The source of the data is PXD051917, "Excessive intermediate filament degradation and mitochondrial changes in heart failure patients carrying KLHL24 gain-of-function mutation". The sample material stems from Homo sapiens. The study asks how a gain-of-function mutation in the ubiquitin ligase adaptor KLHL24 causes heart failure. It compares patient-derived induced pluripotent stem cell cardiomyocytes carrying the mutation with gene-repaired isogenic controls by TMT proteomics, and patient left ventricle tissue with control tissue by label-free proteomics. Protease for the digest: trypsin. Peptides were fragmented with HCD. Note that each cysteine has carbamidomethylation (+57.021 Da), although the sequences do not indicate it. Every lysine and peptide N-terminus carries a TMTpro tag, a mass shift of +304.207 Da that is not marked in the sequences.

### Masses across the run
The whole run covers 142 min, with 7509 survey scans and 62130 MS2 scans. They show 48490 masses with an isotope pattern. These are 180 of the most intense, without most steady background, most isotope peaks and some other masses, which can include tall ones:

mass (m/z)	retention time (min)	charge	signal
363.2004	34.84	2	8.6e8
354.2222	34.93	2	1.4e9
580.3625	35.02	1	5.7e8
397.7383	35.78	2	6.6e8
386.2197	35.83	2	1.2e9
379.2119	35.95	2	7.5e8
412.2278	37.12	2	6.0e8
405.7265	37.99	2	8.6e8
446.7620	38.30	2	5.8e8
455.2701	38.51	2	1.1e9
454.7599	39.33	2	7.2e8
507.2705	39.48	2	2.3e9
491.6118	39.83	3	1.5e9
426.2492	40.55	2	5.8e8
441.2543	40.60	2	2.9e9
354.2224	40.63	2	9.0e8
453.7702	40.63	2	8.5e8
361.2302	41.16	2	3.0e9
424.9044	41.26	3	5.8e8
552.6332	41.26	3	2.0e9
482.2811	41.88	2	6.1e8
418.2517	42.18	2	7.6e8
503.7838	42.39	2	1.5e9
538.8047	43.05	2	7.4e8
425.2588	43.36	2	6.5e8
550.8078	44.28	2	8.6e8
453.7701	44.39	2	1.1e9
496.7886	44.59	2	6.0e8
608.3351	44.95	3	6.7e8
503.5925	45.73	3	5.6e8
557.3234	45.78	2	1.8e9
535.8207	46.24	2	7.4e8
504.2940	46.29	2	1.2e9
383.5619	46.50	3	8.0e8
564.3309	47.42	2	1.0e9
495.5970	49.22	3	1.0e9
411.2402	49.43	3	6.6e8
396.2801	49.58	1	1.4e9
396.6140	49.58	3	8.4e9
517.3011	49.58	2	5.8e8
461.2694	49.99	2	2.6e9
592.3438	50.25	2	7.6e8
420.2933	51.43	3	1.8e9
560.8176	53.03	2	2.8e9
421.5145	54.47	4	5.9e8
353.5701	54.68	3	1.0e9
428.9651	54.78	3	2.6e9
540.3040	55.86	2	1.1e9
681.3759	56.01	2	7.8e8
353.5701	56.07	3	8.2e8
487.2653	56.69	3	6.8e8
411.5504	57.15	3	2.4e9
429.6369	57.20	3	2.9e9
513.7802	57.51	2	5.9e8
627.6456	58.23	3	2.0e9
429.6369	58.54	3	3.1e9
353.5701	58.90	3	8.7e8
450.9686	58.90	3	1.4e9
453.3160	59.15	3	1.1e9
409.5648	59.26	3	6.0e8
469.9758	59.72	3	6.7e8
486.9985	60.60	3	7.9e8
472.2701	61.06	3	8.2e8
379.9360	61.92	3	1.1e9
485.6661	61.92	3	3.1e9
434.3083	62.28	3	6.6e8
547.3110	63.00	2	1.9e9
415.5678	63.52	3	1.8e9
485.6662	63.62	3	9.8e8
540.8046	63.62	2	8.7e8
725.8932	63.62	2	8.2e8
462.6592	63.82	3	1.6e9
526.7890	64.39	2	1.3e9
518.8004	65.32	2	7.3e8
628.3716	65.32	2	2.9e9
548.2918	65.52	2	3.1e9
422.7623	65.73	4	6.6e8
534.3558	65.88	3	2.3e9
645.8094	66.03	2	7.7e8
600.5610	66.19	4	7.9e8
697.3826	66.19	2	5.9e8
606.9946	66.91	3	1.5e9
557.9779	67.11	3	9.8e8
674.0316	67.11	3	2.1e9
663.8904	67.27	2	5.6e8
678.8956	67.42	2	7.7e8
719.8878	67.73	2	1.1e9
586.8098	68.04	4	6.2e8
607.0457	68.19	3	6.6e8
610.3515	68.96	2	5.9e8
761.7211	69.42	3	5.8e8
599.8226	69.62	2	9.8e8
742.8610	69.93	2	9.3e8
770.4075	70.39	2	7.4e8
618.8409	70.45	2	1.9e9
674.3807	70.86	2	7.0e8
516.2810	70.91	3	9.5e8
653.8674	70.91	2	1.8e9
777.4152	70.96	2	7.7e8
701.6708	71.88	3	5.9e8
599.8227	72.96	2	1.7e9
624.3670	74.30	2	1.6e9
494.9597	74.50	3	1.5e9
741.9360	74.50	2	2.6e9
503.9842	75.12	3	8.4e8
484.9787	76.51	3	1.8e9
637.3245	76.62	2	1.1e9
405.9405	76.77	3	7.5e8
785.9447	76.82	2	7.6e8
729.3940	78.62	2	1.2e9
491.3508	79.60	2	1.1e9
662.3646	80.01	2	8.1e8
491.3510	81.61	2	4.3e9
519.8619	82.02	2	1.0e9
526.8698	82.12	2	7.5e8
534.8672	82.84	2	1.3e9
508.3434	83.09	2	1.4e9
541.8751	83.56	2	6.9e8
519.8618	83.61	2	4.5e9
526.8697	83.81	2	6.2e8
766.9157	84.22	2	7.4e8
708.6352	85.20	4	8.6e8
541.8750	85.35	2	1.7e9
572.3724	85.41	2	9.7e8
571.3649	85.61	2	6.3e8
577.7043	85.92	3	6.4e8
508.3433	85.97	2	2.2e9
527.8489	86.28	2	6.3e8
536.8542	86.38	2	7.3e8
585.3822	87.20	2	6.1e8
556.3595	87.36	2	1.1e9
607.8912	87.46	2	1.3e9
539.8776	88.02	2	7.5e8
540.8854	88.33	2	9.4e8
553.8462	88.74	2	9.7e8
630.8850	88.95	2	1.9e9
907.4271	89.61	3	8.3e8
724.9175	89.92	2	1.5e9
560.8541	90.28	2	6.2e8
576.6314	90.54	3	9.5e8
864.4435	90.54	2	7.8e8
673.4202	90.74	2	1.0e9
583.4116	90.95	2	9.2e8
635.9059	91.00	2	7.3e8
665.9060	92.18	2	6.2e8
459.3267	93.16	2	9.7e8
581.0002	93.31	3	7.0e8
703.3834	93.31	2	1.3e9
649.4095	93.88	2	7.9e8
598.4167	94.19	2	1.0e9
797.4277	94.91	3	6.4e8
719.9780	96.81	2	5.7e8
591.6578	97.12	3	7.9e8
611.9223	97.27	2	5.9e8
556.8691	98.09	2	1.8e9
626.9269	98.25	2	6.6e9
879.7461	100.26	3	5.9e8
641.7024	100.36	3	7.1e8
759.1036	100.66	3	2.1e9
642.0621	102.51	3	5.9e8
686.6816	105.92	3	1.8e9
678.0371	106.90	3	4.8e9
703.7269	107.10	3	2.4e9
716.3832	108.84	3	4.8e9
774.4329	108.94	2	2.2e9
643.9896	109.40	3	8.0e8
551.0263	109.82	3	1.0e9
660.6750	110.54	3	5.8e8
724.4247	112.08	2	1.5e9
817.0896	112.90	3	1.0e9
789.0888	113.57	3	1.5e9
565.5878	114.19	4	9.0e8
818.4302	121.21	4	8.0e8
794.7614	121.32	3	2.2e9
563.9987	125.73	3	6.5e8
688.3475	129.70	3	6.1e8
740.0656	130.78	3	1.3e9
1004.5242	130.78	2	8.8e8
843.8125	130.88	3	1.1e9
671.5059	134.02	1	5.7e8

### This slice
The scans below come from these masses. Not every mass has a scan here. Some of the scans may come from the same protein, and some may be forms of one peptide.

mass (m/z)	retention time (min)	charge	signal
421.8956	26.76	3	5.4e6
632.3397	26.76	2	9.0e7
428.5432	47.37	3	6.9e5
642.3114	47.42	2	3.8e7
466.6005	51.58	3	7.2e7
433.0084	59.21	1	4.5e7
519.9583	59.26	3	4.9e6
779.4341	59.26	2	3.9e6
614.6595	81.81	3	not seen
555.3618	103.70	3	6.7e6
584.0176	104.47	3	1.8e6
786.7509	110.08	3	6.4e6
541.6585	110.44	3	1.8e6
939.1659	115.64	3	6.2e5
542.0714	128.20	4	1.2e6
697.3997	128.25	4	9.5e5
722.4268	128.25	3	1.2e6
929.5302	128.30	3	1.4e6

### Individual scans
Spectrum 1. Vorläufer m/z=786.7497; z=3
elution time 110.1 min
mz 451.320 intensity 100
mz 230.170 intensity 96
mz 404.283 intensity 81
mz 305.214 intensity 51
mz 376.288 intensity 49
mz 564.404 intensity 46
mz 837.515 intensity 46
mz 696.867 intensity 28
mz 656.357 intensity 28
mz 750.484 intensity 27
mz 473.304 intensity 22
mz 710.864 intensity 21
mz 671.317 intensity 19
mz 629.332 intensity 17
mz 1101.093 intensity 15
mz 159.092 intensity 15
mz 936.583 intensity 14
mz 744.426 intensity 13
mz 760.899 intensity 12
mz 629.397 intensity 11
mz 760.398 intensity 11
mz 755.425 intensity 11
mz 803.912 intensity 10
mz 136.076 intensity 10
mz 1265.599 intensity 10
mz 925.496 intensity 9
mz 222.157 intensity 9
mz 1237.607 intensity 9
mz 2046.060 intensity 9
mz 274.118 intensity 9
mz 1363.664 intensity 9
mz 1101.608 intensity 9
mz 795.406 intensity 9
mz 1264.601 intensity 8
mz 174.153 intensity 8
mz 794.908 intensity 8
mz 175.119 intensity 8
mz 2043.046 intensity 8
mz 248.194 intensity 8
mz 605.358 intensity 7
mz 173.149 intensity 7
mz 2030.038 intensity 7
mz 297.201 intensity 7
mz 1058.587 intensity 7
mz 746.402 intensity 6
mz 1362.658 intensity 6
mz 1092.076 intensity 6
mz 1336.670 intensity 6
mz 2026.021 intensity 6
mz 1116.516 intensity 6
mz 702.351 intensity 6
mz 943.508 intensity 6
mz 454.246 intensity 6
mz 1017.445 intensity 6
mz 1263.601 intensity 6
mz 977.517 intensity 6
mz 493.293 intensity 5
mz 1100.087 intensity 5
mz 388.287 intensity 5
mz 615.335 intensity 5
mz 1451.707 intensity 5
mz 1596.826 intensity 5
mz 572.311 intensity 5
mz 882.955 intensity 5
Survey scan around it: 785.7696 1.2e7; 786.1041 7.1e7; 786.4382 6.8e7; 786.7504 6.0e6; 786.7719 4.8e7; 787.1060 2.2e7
Peptide call: TSYVTSVEENTVDVEILR (high)
Peak annotations: 305.214: cleaved tag; 656.357: b3+; 744.426: y6+; 629.397: y5+; 755.425: b4+; 136.076: immonium Y; 925.496: b6-H2O+; 175.119: y1+; 1058.587: y9+; 943.508: b6+; 493.293: b2+

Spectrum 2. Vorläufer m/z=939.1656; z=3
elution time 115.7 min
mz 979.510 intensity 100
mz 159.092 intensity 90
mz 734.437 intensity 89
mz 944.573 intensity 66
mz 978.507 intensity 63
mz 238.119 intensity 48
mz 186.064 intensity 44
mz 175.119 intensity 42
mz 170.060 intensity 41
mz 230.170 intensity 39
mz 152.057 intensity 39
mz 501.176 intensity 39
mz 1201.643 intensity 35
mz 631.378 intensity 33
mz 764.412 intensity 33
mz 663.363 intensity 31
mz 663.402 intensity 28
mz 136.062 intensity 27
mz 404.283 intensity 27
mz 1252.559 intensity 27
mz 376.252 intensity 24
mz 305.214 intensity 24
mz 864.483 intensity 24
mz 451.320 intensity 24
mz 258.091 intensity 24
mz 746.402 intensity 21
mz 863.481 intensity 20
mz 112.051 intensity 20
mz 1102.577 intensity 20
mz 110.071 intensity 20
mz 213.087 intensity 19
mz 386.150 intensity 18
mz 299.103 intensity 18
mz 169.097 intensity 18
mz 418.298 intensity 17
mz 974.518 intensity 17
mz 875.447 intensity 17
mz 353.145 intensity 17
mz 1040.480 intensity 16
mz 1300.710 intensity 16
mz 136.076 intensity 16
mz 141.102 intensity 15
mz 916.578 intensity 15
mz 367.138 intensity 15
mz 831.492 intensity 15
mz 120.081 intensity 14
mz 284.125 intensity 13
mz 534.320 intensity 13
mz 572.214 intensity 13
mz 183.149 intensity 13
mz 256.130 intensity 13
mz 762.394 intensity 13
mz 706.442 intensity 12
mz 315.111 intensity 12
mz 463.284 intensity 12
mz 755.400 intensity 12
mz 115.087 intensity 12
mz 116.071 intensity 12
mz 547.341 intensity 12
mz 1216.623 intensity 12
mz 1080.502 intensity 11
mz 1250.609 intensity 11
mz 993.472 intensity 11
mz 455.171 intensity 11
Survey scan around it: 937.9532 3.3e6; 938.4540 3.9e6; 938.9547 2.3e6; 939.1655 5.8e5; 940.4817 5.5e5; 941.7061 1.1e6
Peptide call: VTTGAPIPCGADAVVQVEDTELIR (very high)
Peak annotations: 734.437: b5+; 944.573: b7+; 175.119: y1+; 501.176: internal-PCGAD; 631.378: y5+; 663.402: b4+; 404.283: b1+; 305.214: cleaved tag; 746.402: y6+; 1102.577: y9+; 386.150: internal-PCGA; 974.518: y8+; 875.447: y7+; 1300.710: y11+; 916.578: a7+; 831.492: b6+; 572.214: internal-PCGADA; 706.442: a5+; 315.111: internal-PCG

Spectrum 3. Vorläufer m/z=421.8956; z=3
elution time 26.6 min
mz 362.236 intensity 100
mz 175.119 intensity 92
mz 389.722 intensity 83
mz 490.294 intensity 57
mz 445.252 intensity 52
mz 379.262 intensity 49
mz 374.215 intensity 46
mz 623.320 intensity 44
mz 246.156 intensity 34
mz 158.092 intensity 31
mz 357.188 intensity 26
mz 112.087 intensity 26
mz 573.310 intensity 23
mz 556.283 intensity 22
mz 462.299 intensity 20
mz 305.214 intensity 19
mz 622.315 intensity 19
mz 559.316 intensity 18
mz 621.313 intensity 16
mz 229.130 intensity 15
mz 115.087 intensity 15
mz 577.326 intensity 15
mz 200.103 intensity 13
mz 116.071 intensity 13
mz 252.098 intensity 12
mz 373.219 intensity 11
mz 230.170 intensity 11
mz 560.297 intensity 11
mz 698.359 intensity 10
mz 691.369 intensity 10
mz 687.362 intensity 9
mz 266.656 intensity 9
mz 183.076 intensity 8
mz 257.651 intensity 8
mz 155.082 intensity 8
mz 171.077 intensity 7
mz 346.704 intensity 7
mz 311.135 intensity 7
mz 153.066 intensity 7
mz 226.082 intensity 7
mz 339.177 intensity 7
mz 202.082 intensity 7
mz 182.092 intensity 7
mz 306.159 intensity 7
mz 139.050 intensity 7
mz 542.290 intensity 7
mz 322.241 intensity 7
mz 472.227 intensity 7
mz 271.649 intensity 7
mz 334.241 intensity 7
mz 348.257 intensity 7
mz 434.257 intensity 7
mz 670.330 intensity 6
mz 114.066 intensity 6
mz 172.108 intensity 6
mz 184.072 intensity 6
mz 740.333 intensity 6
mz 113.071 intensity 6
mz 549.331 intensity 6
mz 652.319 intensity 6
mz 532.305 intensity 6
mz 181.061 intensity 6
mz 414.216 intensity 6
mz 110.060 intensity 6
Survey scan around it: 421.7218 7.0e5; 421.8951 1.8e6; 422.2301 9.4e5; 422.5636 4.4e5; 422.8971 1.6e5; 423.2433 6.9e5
Peptide call: GQSNQAQAR (very high)
Peak annotations: 362.236: b1+; 175.119: y1+; 490.294: b2+; 445.252: y4+; 374.215: y3+; 246.156: y2+; 158.092: y1-NH3+; 357.188: y3-NH3+; 112.087: immonium R-NH3; 573.310: y5+; 556.283: y5-NH3+; 462.299: a2+; 305.214: cleaved tag; 559.316: b3-H2O+; 229.130: y2-NH3+; 577.326: b3+; 200.103: internal-QA; 560.297: b3-NH3+; 691.369: b4+; 202.082: internal-SN; 334.241: a1+; 670.330: y6-NH3+; 172.108: internal-QA-CO; 184.072: internal-SN-H2O; 549.331: a3+

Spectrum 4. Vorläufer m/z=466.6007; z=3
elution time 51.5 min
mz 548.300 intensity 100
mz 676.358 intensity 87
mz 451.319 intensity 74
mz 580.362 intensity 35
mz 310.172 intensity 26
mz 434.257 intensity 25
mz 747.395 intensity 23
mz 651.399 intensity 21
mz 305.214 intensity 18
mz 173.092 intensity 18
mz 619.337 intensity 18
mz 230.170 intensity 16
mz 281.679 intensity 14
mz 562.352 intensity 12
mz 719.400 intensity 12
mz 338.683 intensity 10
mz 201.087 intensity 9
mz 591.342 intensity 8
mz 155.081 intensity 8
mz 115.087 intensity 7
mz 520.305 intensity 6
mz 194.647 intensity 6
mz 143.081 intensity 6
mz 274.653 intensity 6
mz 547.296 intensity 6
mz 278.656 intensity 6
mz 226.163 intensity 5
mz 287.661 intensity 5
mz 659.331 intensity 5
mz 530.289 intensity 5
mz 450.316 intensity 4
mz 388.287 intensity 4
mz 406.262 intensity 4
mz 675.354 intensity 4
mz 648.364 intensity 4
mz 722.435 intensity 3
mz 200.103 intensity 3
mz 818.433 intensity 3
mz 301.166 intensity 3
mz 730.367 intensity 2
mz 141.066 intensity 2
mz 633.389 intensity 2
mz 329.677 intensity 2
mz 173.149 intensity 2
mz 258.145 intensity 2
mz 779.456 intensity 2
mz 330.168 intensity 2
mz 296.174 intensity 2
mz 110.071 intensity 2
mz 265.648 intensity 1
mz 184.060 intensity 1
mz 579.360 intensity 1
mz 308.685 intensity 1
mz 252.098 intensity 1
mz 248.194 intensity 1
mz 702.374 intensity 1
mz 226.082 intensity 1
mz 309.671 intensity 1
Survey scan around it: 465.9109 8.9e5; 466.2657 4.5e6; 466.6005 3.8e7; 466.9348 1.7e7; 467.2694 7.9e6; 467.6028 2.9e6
Peptide call: ENAGAAEK (very high)
Peak annotations: 548.300: b2+; 676.358: b4+; 451.319: y1+; 580.362: y2+; 434.257: b1+; 747.395: b5+; 651.399: y3+; 305.214: cleaved tag; 173.092: internal-AE-CO; 619.337: b3+; 281.679: y2-H2O++; 562.352: y2-H2O+; 719.400: a5+; 201.087: internal-AE; 591.342: a3+; 115.087: internal-AA-CO; 520.305: a2+; 143.081: internal-AA; 226.163: y1++; 659.331: b4-NH3+; 530.289: b2-H2O+; 406.262: a1+; 648.364: a4+; 722.435: y4+; 200.103: internal-AGA; 818.433: b6+; 730.367: b5-NH3+; 633.389: y3-H2O+; 779.456: y5+

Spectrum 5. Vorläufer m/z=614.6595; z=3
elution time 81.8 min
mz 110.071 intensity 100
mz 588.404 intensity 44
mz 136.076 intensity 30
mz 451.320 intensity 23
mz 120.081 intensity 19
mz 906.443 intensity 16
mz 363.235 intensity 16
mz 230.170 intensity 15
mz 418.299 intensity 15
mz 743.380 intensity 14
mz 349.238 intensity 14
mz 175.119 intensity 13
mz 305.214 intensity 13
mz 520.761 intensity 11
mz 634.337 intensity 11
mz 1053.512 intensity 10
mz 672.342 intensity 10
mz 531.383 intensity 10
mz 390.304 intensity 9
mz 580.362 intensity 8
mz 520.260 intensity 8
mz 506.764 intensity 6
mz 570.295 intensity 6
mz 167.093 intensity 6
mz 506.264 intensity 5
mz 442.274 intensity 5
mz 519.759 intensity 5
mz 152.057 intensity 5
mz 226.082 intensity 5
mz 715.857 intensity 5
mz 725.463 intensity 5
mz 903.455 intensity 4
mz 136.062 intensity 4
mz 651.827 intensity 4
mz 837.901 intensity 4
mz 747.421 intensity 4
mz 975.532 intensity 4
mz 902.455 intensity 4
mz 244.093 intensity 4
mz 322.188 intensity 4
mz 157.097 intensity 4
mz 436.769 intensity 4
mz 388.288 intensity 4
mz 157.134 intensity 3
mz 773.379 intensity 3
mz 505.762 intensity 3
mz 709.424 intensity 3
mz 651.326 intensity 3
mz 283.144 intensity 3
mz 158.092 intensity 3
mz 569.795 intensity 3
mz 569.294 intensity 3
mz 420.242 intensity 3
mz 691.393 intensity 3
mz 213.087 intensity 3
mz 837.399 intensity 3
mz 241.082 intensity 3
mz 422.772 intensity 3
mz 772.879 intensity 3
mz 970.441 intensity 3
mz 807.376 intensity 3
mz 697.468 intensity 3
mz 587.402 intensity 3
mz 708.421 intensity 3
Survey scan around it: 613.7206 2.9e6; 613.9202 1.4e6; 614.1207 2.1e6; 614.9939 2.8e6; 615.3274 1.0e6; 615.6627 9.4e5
Peptide call: IIGHFYASQM(ox)AQR (very high)
Peak annotations: 110.071: immonium H; 588.404: b3+; 136.076: immonium Y; 120.081: immonium F; 906.443: y8-CH4SO+; 363.235: b4++; 418.299: b1+; 743.380: y7-CH4SO+; 175.119: y1+; 305.214: cleaved tag; 1053.512: y9-CH4SO+; 672.342: y6-CH4SO+; 531.383: b2+; 390.304: a1+; 725.463: b4+; 436.769: b5++; 158.092: y1-NH3+; 970.441: y8+; 807.376: y7+; 697.468: a4+

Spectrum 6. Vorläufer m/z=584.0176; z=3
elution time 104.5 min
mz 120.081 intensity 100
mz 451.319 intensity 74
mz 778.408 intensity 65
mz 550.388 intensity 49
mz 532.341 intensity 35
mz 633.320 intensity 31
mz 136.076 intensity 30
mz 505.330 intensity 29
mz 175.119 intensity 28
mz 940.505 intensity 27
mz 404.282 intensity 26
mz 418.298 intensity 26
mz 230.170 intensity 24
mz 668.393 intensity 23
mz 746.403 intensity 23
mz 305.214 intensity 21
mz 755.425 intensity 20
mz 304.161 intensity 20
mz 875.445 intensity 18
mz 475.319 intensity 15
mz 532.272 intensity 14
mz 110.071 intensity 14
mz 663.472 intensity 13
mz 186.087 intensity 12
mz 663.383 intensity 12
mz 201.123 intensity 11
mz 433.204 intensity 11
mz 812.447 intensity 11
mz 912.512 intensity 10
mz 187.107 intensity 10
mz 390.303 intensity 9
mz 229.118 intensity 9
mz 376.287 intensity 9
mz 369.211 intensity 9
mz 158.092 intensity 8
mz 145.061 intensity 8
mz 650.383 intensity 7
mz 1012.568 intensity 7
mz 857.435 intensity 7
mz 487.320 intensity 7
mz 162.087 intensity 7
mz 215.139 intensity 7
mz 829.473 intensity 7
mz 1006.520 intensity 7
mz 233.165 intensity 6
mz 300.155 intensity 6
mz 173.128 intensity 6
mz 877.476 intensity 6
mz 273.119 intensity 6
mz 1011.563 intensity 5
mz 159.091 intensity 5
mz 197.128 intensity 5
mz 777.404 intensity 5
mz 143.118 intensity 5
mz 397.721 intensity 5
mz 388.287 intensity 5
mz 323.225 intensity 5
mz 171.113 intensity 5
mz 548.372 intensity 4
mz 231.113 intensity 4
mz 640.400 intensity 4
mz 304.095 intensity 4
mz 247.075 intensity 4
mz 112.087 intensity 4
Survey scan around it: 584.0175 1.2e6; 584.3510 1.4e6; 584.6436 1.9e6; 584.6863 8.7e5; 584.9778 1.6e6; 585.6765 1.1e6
Peptide call: ISYSGQFLVK (very high)
Peak annotations: 120.081: immonium F; 451.319: y1+; 550.388: y2+; 136.076: immonium Y; 505.330: b2+; 940.505: b6+; 418.298: b1+; 668.393: b3+; 305.214: cleaved tag; 755.425: b4+; 663.472: y3+; 186.087: internal-GQ; 812.447: b5+; 912.512: a6+; 390.303: a1+; 158.092: internal-GQ-CO; 145.061: internal-SG; 650.383: b3-H2O+; 487.320: b2-H2O+; 273.119: internal-SGQ; 640.400: a3+
Probably mixed in: VAGMDVELTVEER (3+, m/z 584.64): 175.119: y1+; 304.161: y2+; 433.204: y3+; 475.319: b2+; 532.272: y4+; 532.341: b3+; 633.320: y5+; 663.383: b4+; 746.403: y6+; 778.408: b5+; 875.445: y7+; 877.476: b6+; 1006.520: b7+

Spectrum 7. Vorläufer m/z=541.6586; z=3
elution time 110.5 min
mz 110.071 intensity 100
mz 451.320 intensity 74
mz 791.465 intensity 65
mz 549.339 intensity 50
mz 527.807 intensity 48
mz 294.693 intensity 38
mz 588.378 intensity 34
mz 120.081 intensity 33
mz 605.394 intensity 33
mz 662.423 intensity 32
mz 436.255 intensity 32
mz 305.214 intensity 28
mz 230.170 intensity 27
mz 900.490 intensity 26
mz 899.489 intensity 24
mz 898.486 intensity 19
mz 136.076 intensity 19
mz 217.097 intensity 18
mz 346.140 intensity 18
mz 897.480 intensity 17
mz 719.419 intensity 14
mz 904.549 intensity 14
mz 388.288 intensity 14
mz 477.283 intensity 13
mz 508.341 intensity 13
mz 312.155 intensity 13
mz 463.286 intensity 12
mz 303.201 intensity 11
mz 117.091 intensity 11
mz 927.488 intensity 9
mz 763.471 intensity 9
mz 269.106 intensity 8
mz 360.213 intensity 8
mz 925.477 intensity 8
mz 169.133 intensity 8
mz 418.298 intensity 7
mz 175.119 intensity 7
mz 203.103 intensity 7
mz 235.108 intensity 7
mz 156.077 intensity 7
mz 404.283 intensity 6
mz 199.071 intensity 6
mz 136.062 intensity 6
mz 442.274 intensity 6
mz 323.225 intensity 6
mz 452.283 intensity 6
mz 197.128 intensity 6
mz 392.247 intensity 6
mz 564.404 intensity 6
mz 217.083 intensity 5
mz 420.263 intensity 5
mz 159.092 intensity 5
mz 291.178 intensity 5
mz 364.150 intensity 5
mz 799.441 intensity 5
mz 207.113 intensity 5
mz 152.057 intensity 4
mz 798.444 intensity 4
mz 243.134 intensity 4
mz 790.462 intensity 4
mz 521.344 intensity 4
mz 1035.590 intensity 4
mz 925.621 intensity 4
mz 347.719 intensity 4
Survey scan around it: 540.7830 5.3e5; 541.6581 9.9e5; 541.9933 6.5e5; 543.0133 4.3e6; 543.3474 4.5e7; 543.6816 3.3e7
Peptide call: MILEIMHK (very high)
Peak annotations: 110.071: immonium H; 451.320: y1+; 791.465: b4+; 549.339: b2+; 294.693: y2++; 588.378: y2+; 662.423: b3+; 436.255: b1+; 305.214: cleaved tag; 719.419: y3+; 904.549: b5+; 763.471: a4+; 269.106: internal-MH; 360.213: y3++; 243.134: internal-LE; 521.344: a2+; 1035.590: b6+

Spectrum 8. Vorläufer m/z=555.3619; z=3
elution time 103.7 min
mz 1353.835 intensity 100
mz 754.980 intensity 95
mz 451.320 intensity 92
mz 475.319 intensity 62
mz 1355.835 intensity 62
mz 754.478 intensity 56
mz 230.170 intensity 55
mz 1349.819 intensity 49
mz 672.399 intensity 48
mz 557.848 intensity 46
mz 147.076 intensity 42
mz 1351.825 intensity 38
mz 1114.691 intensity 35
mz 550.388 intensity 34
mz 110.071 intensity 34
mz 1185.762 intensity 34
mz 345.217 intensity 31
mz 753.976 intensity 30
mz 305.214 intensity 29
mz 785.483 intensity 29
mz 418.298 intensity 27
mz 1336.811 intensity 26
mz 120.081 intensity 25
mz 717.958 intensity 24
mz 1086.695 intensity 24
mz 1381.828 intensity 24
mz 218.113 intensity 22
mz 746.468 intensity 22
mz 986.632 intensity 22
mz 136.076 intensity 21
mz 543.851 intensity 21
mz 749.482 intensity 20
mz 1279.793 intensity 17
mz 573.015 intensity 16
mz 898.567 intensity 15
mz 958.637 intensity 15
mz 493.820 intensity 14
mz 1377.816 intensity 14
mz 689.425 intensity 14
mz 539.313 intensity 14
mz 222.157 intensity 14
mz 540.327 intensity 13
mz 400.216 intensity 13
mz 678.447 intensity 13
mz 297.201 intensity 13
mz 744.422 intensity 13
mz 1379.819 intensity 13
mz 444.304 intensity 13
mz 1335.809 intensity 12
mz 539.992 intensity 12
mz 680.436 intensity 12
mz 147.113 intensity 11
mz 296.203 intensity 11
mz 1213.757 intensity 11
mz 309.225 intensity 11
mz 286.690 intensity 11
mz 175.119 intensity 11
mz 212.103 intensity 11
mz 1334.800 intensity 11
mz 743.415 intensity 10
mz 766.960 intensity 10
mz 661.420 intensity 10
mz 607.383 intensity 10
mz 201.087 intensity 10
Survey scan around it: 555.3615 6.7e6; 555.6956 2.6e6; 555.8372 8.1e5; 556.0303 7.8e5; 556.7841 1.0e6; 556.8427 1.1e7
Peptide call: IRDILAQVK (very high)
Peak annotations: 451.320: y1+; 672.399: b3-NH3+; 557.848: b7++; 1114.691: b7+; 550.388: y2+; 1185.762: a8+; 345.217: b3++; 305.214: cleaved tag; 785.483: b4-NH3+; 418.298: b1+; 1086.695: a7+; 986.632: b6+; 749.482: y4+; 898.567: b5-NH3+; 958.637: a6+; 493.820: b6++; 689.425: b3+; 678.447: y3+; 1213.757: b8+; 607.383: b8++

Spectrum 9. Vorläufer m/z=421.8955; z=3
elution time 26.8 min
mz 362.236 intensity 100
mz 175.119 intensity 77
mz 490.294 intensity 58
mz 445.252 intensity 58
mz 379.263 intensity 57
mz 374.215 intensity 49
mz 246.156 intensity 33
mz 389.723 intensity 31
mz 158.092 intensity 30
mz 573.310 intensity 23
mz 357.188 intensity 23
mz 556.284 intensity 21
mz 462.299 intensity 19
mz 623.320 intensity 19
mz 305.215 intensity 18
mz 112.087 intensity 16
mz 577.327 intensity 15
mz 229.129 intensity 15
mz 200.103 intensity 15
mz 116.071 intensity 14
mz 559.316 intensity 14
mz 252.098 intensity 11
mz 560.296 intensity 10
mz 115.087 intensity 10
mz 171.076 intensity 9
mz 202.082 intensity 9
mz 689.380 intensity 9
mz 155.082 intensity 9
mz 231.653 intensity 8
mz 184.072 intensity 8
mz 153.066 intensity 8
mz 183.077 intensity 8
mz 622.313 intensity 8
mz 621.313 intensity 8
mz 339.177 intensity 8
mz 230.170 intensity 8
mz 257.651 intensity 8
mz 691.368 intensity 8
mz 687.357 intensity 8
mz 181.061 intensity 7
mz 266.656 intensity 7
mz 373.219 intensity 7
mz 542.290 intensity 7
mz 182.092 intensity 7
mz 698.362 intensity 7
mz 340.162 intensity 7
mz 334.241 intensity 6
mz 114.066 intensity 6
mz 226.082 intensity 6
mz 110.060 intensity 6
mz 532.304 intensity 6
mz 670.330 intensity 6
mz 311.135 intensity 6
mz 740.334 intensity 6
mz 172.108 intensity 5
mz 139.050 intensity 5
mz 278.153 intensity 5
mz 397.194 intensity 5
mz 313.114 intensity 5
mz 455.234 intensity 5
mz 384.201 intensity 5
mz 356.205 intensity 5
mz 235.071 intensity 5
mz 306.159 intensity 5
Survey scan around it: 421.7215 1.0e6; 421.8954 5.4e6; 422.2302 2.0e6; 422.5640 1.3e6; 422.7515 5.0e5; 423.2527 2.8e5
The same precursor as scan 3 and at about the same time. Shared peaks include scan 3's b2+, b3+, b4+, y1+, y2+, y3+, y4+ and y5+.
Peptide call: GQSNQAQAR (very high)
Peak annotations: 362.236: b1+; 175.119: y1+; 490.294: b2+; 445.252: y4+; 374.215: y3+; 246.156: y2+; 158.092: y1-NH3+; 573.310: y5+; 357.188: y3-NH3+; 556.284: y5-NH3+; 462.299: a2+; 305.215: cleaved tag; 112.087: immonium R-NH3; 577.327: b3+; 229.129: y2-NH3+; 200.103: internal-QA; 559.316: b3-H2O+; 560.296: b3-NH3+; 202.082: internal-SN; 184.072: internal-SN-H2O; 691.368: b4+; 687.357: y6+; 334.241: a1+; 670.330: y6-NH3+; 172.108: internal-QA-CO; 356.205: y3-H2O+

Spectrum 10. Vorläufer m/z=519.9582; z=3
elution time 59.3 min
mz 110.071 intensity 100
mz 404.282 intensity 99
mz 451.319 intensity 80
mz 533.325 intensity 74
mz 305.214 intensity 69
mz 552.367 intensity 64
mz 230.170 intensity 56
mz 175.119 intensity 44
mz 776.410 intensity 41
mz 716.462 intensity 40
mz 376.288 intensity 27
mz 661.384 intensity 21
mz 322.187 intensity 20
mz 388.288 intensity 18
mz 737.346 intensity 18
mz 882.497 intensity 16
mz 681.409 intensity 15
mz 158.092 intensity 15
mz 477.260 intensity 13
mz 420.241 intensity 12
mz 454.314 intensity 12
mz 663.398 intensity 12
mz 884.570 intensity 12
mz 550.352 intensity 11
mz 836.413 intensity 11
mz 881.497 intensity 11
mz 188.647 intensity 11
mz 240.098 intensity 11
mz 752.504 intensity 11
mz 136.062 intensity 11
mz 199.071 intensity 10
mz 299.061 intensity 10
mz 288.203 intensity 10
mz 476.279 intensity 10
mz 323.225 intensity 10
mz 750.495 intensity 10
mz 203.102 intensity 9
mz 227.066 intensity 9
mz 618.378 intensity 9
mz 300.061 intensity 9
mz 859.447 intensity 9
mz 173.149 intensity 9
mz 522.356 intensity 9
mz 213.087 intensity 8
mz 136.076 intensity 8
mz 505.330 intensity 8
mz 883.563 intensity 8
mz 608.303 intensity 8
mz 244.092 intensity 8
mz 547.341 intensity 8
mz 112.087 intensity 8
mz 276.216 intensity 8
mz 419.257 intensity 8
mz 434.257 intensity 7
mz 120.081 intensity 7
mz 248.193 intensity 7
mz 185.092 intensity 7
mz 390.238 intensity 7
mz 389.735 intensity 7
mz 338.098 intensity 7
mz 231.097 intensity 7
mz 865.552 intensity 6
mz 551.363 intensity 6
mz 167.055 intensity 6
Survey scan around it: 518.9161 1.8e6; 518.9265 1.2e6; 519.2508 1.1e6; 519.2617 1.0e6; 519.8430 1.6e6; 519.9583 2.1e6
Peptide call: VEQDTETK (very high)
Peak annotations: 404.282: b1+; 451.319: y1+; 533.325: b2+; 305.214: cleaved tag; 552.367: y2+; 776.410: b4+; 376.288: a1+; 661.384: b3+; 681.409: y3+; 663.398: y3-H2O+; 859.447: b5-H2O+; 505.330: a2+

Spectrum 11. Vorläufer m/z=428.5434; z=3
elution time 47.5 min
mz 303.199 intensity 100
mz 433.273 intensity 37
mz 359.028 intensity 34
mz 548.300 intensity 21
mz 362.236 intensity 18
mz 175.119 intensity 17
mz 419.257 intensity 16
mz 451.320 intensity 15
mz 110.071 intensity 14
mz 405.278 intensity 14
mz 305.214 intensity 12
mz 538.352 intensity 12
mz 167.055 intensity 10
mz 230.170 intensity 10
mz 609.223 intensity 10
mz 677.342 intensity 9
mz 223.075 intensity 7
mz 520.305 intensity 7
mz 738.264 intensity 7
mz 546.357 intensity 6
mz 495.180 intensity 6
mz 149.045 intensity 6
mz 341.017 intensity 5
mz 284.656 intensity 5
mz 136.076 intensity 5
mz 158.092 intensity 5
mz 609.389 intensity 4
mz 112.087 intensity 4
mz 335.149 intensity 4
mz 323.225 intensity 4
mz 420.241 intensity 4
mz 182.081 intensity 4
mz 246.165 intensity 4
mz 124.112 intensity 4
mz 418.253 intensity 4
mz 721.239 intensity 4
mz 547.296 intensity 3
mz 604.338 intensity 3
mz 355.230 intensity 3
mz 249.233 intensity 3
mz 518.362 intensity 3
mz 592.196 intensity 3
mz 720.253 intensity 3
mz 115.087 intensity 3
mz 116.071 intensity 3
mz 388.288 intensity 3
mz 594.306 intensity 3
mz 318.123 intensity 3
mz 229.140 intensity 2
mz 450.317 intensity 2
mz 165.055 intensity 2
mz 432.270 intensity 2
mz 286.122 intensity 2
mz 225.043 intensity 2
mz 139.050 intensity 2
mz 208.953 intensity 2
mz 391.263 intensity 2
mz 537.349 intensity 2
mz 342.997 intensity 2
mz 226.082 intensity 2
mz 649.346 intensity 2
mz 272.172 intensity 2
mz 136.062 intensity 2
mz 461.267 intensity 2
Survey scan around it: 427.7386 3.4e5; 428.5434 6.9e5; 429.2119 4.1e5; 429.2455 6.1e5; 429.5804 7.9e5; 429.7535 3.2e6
Peptide call: GAIENCCR (very high)
Peak annotations: 433.273: b2+; 362.236: b1+; 175.119: y1+; 405.278: a2+; 305.214: cleaved tag; 609.223: y4+; 738.264: y5+; 546.357: b3+; 495.180: y3+; 158.092: y1-NH3+; 112.087: immonium R-NH3; 335.149: y2+; 721.239: y5-NH3+; 518.362: a3+; 592.196: y4-NH3+; 720.253: y5-H2O+; 318.123: y2-NH3+

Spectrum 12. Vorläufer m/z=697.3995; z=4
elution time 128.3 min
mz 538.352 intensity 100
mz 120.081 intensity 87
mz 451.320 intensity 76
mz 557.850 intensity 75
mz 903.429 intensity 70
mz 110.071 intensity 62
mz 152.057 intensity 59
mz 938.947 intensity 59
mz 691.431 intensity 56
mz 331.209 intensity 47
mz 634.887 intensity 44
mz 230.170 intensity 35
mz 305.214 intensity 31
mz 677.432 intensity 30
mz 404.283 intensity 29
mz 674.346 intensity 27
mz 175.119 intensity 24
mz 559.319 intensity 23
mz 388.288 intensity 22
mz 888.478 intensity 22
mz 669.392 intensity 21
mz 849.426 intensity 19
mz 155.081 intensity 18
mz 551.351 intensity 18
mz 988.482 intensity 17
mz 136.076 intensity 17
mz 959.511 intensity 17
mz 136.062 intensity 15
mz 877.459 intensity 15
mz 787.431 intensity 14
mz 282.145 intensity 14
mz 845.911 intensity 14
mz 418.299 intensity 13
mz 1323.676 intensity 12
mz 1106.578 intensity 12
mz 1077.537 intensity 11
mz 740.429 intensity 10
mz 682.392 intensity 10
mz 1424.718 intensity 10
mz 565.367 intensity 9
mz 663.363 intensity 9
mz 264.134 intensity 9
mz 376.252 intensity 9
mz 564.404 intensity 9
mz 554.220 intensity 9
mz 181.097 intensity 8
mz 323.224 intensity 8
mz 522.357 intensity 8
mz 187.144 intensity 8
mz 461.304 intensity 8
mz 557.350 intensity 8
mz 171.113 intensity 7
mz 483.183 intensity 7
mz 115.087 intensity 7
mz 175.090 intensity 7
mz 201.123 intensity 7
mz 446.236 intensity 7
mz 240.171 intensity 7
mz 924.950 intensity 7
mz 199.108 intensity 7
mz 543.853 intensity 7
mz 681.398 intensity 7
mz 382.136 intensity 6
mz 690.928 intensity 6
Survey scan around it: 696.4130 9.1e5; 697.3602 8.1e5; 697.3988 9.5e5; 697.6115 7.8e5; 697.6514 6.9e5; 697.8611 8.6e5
Peptide call: VFMKPGLPTTFATLDIDGVR (very high)
Peak annotations: 120.081: immonium F; 557.850: b4++; 691.431: b7++; 331.209: y3+; 634.887: b6++; 305.214: cleaved tag; 404.283: b1+; 674.346: y6+; 175.119: y1+; 559.319: y5+; 888.478: y8+; 551.351: b2+; 959.511: y9+; 787.431: y7+; 1106.578: y10+; 682.392: b3+; 446.236: y4+
Probably mixed in: ATGEADVEFVTHEDAVAAMSK (4+, m/z 697.36): 451.320: y1+; 538.352: y2+; 663.363: b4+; 669.392: y3+; 740.429: y4+; 849.426: b6+; 1077.537: b8+; 1323.676: b10+; 1424.718: b11+

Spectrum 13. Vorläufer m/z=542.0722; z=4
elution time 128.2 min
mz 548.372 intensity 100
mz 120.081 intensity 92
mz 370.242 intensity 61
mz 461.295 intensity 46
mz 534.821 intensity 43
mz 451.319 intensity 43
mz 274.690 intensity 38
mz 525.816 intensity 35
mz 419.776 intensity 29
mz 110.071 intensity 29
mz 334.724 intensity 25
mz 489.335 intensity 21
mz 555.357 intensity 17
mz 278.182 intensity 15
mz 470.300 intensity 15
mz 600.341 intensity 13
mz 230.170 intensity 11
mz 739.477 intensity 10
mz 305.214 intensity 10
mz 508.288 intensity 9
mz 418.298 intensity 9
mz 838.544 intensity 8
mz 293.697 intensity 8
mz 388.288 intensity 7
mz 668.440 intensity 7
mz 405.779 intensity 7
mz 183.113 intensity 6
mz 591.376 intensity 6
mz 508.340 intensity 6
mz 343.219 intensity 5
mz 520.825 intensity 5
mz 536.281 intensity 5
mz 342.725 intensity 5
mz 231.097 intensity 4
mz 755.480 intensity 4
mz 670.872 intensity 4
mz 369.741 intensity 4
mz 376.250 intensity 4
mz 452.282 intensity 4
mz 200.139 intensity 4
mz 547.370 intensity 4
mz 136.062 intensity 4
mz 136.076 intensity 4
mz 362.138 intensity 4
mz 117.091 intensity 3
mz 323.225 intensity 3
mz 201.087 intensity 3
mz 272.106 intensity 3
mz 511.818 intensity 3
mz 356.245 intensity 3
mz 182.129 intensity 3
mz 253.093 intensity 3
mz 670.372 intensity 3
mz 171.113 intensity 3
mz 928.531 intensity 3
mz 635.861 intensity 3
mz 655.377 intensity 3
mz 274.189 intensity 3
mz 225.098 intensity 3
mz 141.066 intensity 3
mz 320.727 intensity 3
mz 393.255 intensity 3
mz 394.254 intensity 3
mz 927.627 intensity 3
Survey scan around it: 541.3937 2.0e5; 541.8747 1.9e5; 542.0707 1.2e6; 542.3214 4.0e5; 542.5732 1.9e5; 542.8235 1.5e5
Peptide call: IHLAVTEMASLFPK (very high)
Peak annotations: 548.372: y2+; 120.081: immonium F; 370.242: b4++; 461.295: b6-H2O++; 534.821: b7++; 451.319: y1+; 274.690: y2++; 525.816: b7-H2O++; 419.776: b5++; 110.071: immonium H; 334.724: b3++; 555.357: b2+; 278.182: b2++; 470.300: b6++; 600.341: b8++; 739.477: b4+; 305.214: cleaved tag; 418.298: b1+; 838.544: b5+; 668.440: b3+; 231.097: internal-TE; 670.872: b10-H2O++ isotope; 362.138: internal-TEM; 670.372: b10-H2O++; 171.113: internal-AV; 635.861: b9++

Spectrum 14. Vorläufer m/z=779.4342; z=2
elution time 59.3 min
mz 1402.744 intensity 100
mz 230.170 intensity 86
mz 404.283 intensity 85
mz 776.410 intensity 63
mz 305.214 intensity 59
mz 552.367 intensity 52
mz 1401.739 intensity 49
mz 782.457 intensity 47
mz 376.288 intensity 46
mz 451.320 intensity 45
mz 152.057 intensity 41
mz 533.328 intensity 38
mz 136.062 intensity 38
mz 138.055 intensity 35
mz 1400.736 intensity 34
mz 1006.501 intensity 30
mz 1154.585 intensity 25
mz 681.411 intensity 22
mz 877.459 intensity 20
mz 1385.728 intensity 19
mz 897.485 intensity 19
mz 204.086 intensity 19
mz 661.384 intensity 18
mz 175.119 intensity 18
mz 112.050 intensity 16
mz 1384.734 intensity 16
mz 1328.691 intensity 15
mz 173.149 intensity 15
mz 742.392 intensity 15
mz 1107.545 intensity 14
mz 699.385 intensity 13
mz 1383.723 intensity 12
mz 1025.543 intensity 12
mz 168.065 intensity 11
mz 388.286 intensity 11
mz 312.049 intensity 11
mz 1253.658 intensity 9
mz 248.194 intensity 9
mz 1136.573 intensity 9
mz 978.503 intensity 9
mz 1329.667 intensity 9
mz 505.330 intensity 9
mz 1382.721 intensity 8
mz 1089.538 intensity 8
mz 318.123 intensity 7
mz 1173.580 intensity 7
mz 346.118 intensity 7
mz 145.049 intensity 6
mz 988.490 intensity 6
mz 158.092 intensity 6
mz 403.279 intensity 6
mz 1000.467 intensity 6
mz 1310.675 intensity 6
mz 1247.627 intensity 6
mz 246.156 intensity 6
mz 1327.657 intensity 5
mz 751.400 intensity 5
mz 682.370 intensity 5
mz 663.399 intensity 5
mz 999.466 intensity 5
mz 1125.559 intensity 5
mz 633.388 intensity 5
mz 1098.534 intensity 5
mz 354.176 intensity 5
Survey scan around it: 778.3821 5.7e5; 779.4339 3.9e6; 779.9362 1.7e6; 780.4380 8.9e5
The same neutral mass as scan 10, at another charge and at about the same time. The peaks in common include that scan's b1+, b2+, b3+, b4+, y1+, y2+ and y3+.
Peptide call: VEQDTETK (very high)
Peak annotations: 404.283: b1+; 776.410: b4+; 305.214: cleaved tag; 552.367: y2+; 782.457: y4+; 376.288: a1+; 451.320: y1+; 533.328: b2+; 1006.501: b6+; 1154.585: y7+; 681.411: y3+; 877.459: b5+; 897.485: y5+; 661.384: b3+; 1107.545: b7+; 1025.543: y6+; 1136.573: y7-H2O+; 978.503: a6+; 505.330: a2+; 1089.538: b7-H2O+; 988.490: b6-H2O+; 663.399: y3-H2O+; 633.388: a3+

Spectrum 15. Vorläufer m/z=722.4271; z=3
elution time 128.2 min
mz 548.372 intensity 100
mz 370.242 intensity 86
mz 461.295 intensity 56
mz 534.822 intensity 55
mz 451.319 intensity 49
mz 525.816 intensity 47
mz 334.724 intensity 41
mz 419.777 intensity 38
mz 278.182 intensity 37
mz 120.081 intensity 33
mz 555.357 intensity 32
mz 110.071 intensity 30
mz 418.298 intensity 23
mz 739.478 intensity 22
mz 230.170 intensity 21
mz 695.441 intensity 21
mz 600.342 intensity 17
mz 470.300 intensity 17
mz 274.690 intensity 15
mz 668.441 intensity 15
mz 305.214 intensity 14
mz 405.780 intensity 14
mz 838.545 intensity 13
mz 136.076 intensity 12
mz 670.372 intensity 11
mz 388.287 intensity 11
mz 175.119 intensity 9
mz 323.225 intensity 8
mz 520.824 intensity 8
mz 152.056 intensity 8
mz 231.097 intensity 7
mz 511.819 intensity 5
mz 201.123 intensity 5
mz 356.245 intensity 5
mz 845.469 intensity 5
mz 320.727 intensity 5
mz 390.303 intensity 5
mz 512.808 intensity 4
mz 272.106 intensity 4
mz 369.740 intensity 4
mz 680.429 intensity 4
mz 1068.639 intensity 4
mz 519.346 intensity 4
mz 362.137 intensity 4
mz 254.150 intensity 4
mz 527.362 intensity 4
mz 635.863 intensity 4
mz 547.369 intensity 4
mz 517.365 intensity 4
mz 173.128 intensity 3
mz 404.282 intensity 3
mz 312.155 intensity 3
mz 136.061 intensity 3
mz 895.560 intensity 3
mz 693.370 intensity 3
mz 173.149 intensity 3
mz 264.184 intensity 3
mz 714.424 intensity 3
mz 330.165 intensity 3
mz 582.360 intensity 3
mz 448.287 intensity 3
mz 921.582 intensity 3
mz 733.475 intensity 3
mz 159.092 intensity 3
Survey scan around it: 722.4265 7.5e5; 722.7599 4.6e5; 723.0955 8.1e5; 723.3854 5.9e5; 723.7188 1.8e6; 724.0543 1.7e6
Same neutral mass as scan 13, in a different charge state and at about the same time. Shared peaks include that scan's b5++, b6++, b7++, b8++, b9++, y1+, y2+ and y2++.
Peptide call: IHLAVTEMASLFPK (very high)
Peak annotations: 548.372: y2+; 370.242: b4++; 461.295: b6-H2O++; 534.822: b7++; 451.319: y1+; 525.816: b7-H2O++; 334.724: b3++; 419.777: b5++; 278.182: b2++; 120.081: immonium F; 555.357: b2+; 110.071: immonium H; 418.298: b1+; 739.478: b4+; 695.441: y3+; 600.342: b8++; 470.300: b6++; 274.690: y2++; 668.441: b3+; 305.214: cleaved tag; 838.545: b5+; 670.372: b10-H2O++; 231.097: internal-TE; 201.123: internal-VT; 390.303: a1+; 1068.639: b7+; 362.137: internal-TEM; 527.362: a2+; 635.863: b9++; 173.128: internal-VT-CO; 312.155: internal-VTE-H2O; 895.560: y5+; 330.165: internal-VTE; 921.582: b6-H2O+

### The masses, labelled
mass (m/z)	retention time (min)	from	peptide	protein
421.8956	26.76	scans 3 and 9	GQSNQAQAR	IGF2BP1
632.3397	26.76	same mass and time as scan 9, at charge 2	GQSNQAQAR	IGF2BP1
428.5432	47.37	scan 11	GAIENCCR	IGF2BP1
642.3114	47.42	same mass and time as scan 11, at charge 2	GAIENCCR	IGF2BP1
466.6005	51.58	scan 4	ENAGAAEK	IGF2BP1 (or a close relative)
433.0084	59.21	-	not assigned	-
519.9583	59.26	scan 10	VEQDTETK	IGF2BP1
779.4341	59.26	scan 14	VEQDTETK	IGF2BP1
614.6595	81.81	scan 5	IIGHFYASQM(ox)AQR	IGF2BP1
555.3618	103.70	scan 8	IRDILAQVK	IGF2BP1 (or a close relative)
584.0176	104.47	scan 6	ISYSGQFLVK	IGF2BP1
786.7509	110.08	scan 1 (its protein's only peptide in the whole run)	TSYVTSVEENTVDVEILR	DSC2 (rests on one peptide)
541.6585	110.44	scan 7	MILEIMHK	IGF2BP1
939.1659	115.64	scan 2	VTTGAPIPCGADAVVQVEDTELIR	GPHN
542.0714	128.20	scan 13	IHLAVTEMASLFPK	GIT1
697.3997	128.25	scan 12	VFMKPGLPTTFATLDIDGVR	GPHN
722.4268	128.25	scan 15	IHLAVTEMASLFPK	GIT1
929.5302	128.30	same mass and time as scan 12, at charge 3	VFMKPGLPTTFATLDIDGVR	GPHN

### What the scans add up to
- Scans 2 and 12: 2 peptides of Gephyrin (GPHN, Q9NQX3). These scans cover residues 411-434 and 599-618 of its 736 residues.
- Scans 3, 4, 5, 6, 7, 8, 9, 10, 11 and 14: 8 peptides of Insulin-like growth factor 2 mRNA-binding protein 1 (IGF2BP1, Q9NZI8). These scans cover residues 27-36, 235-242, 259-266, 302-309, 331-338, 539-551, 553-561 and 567-575 of its 577 residues. 2 of the peptides could also come from a close relative.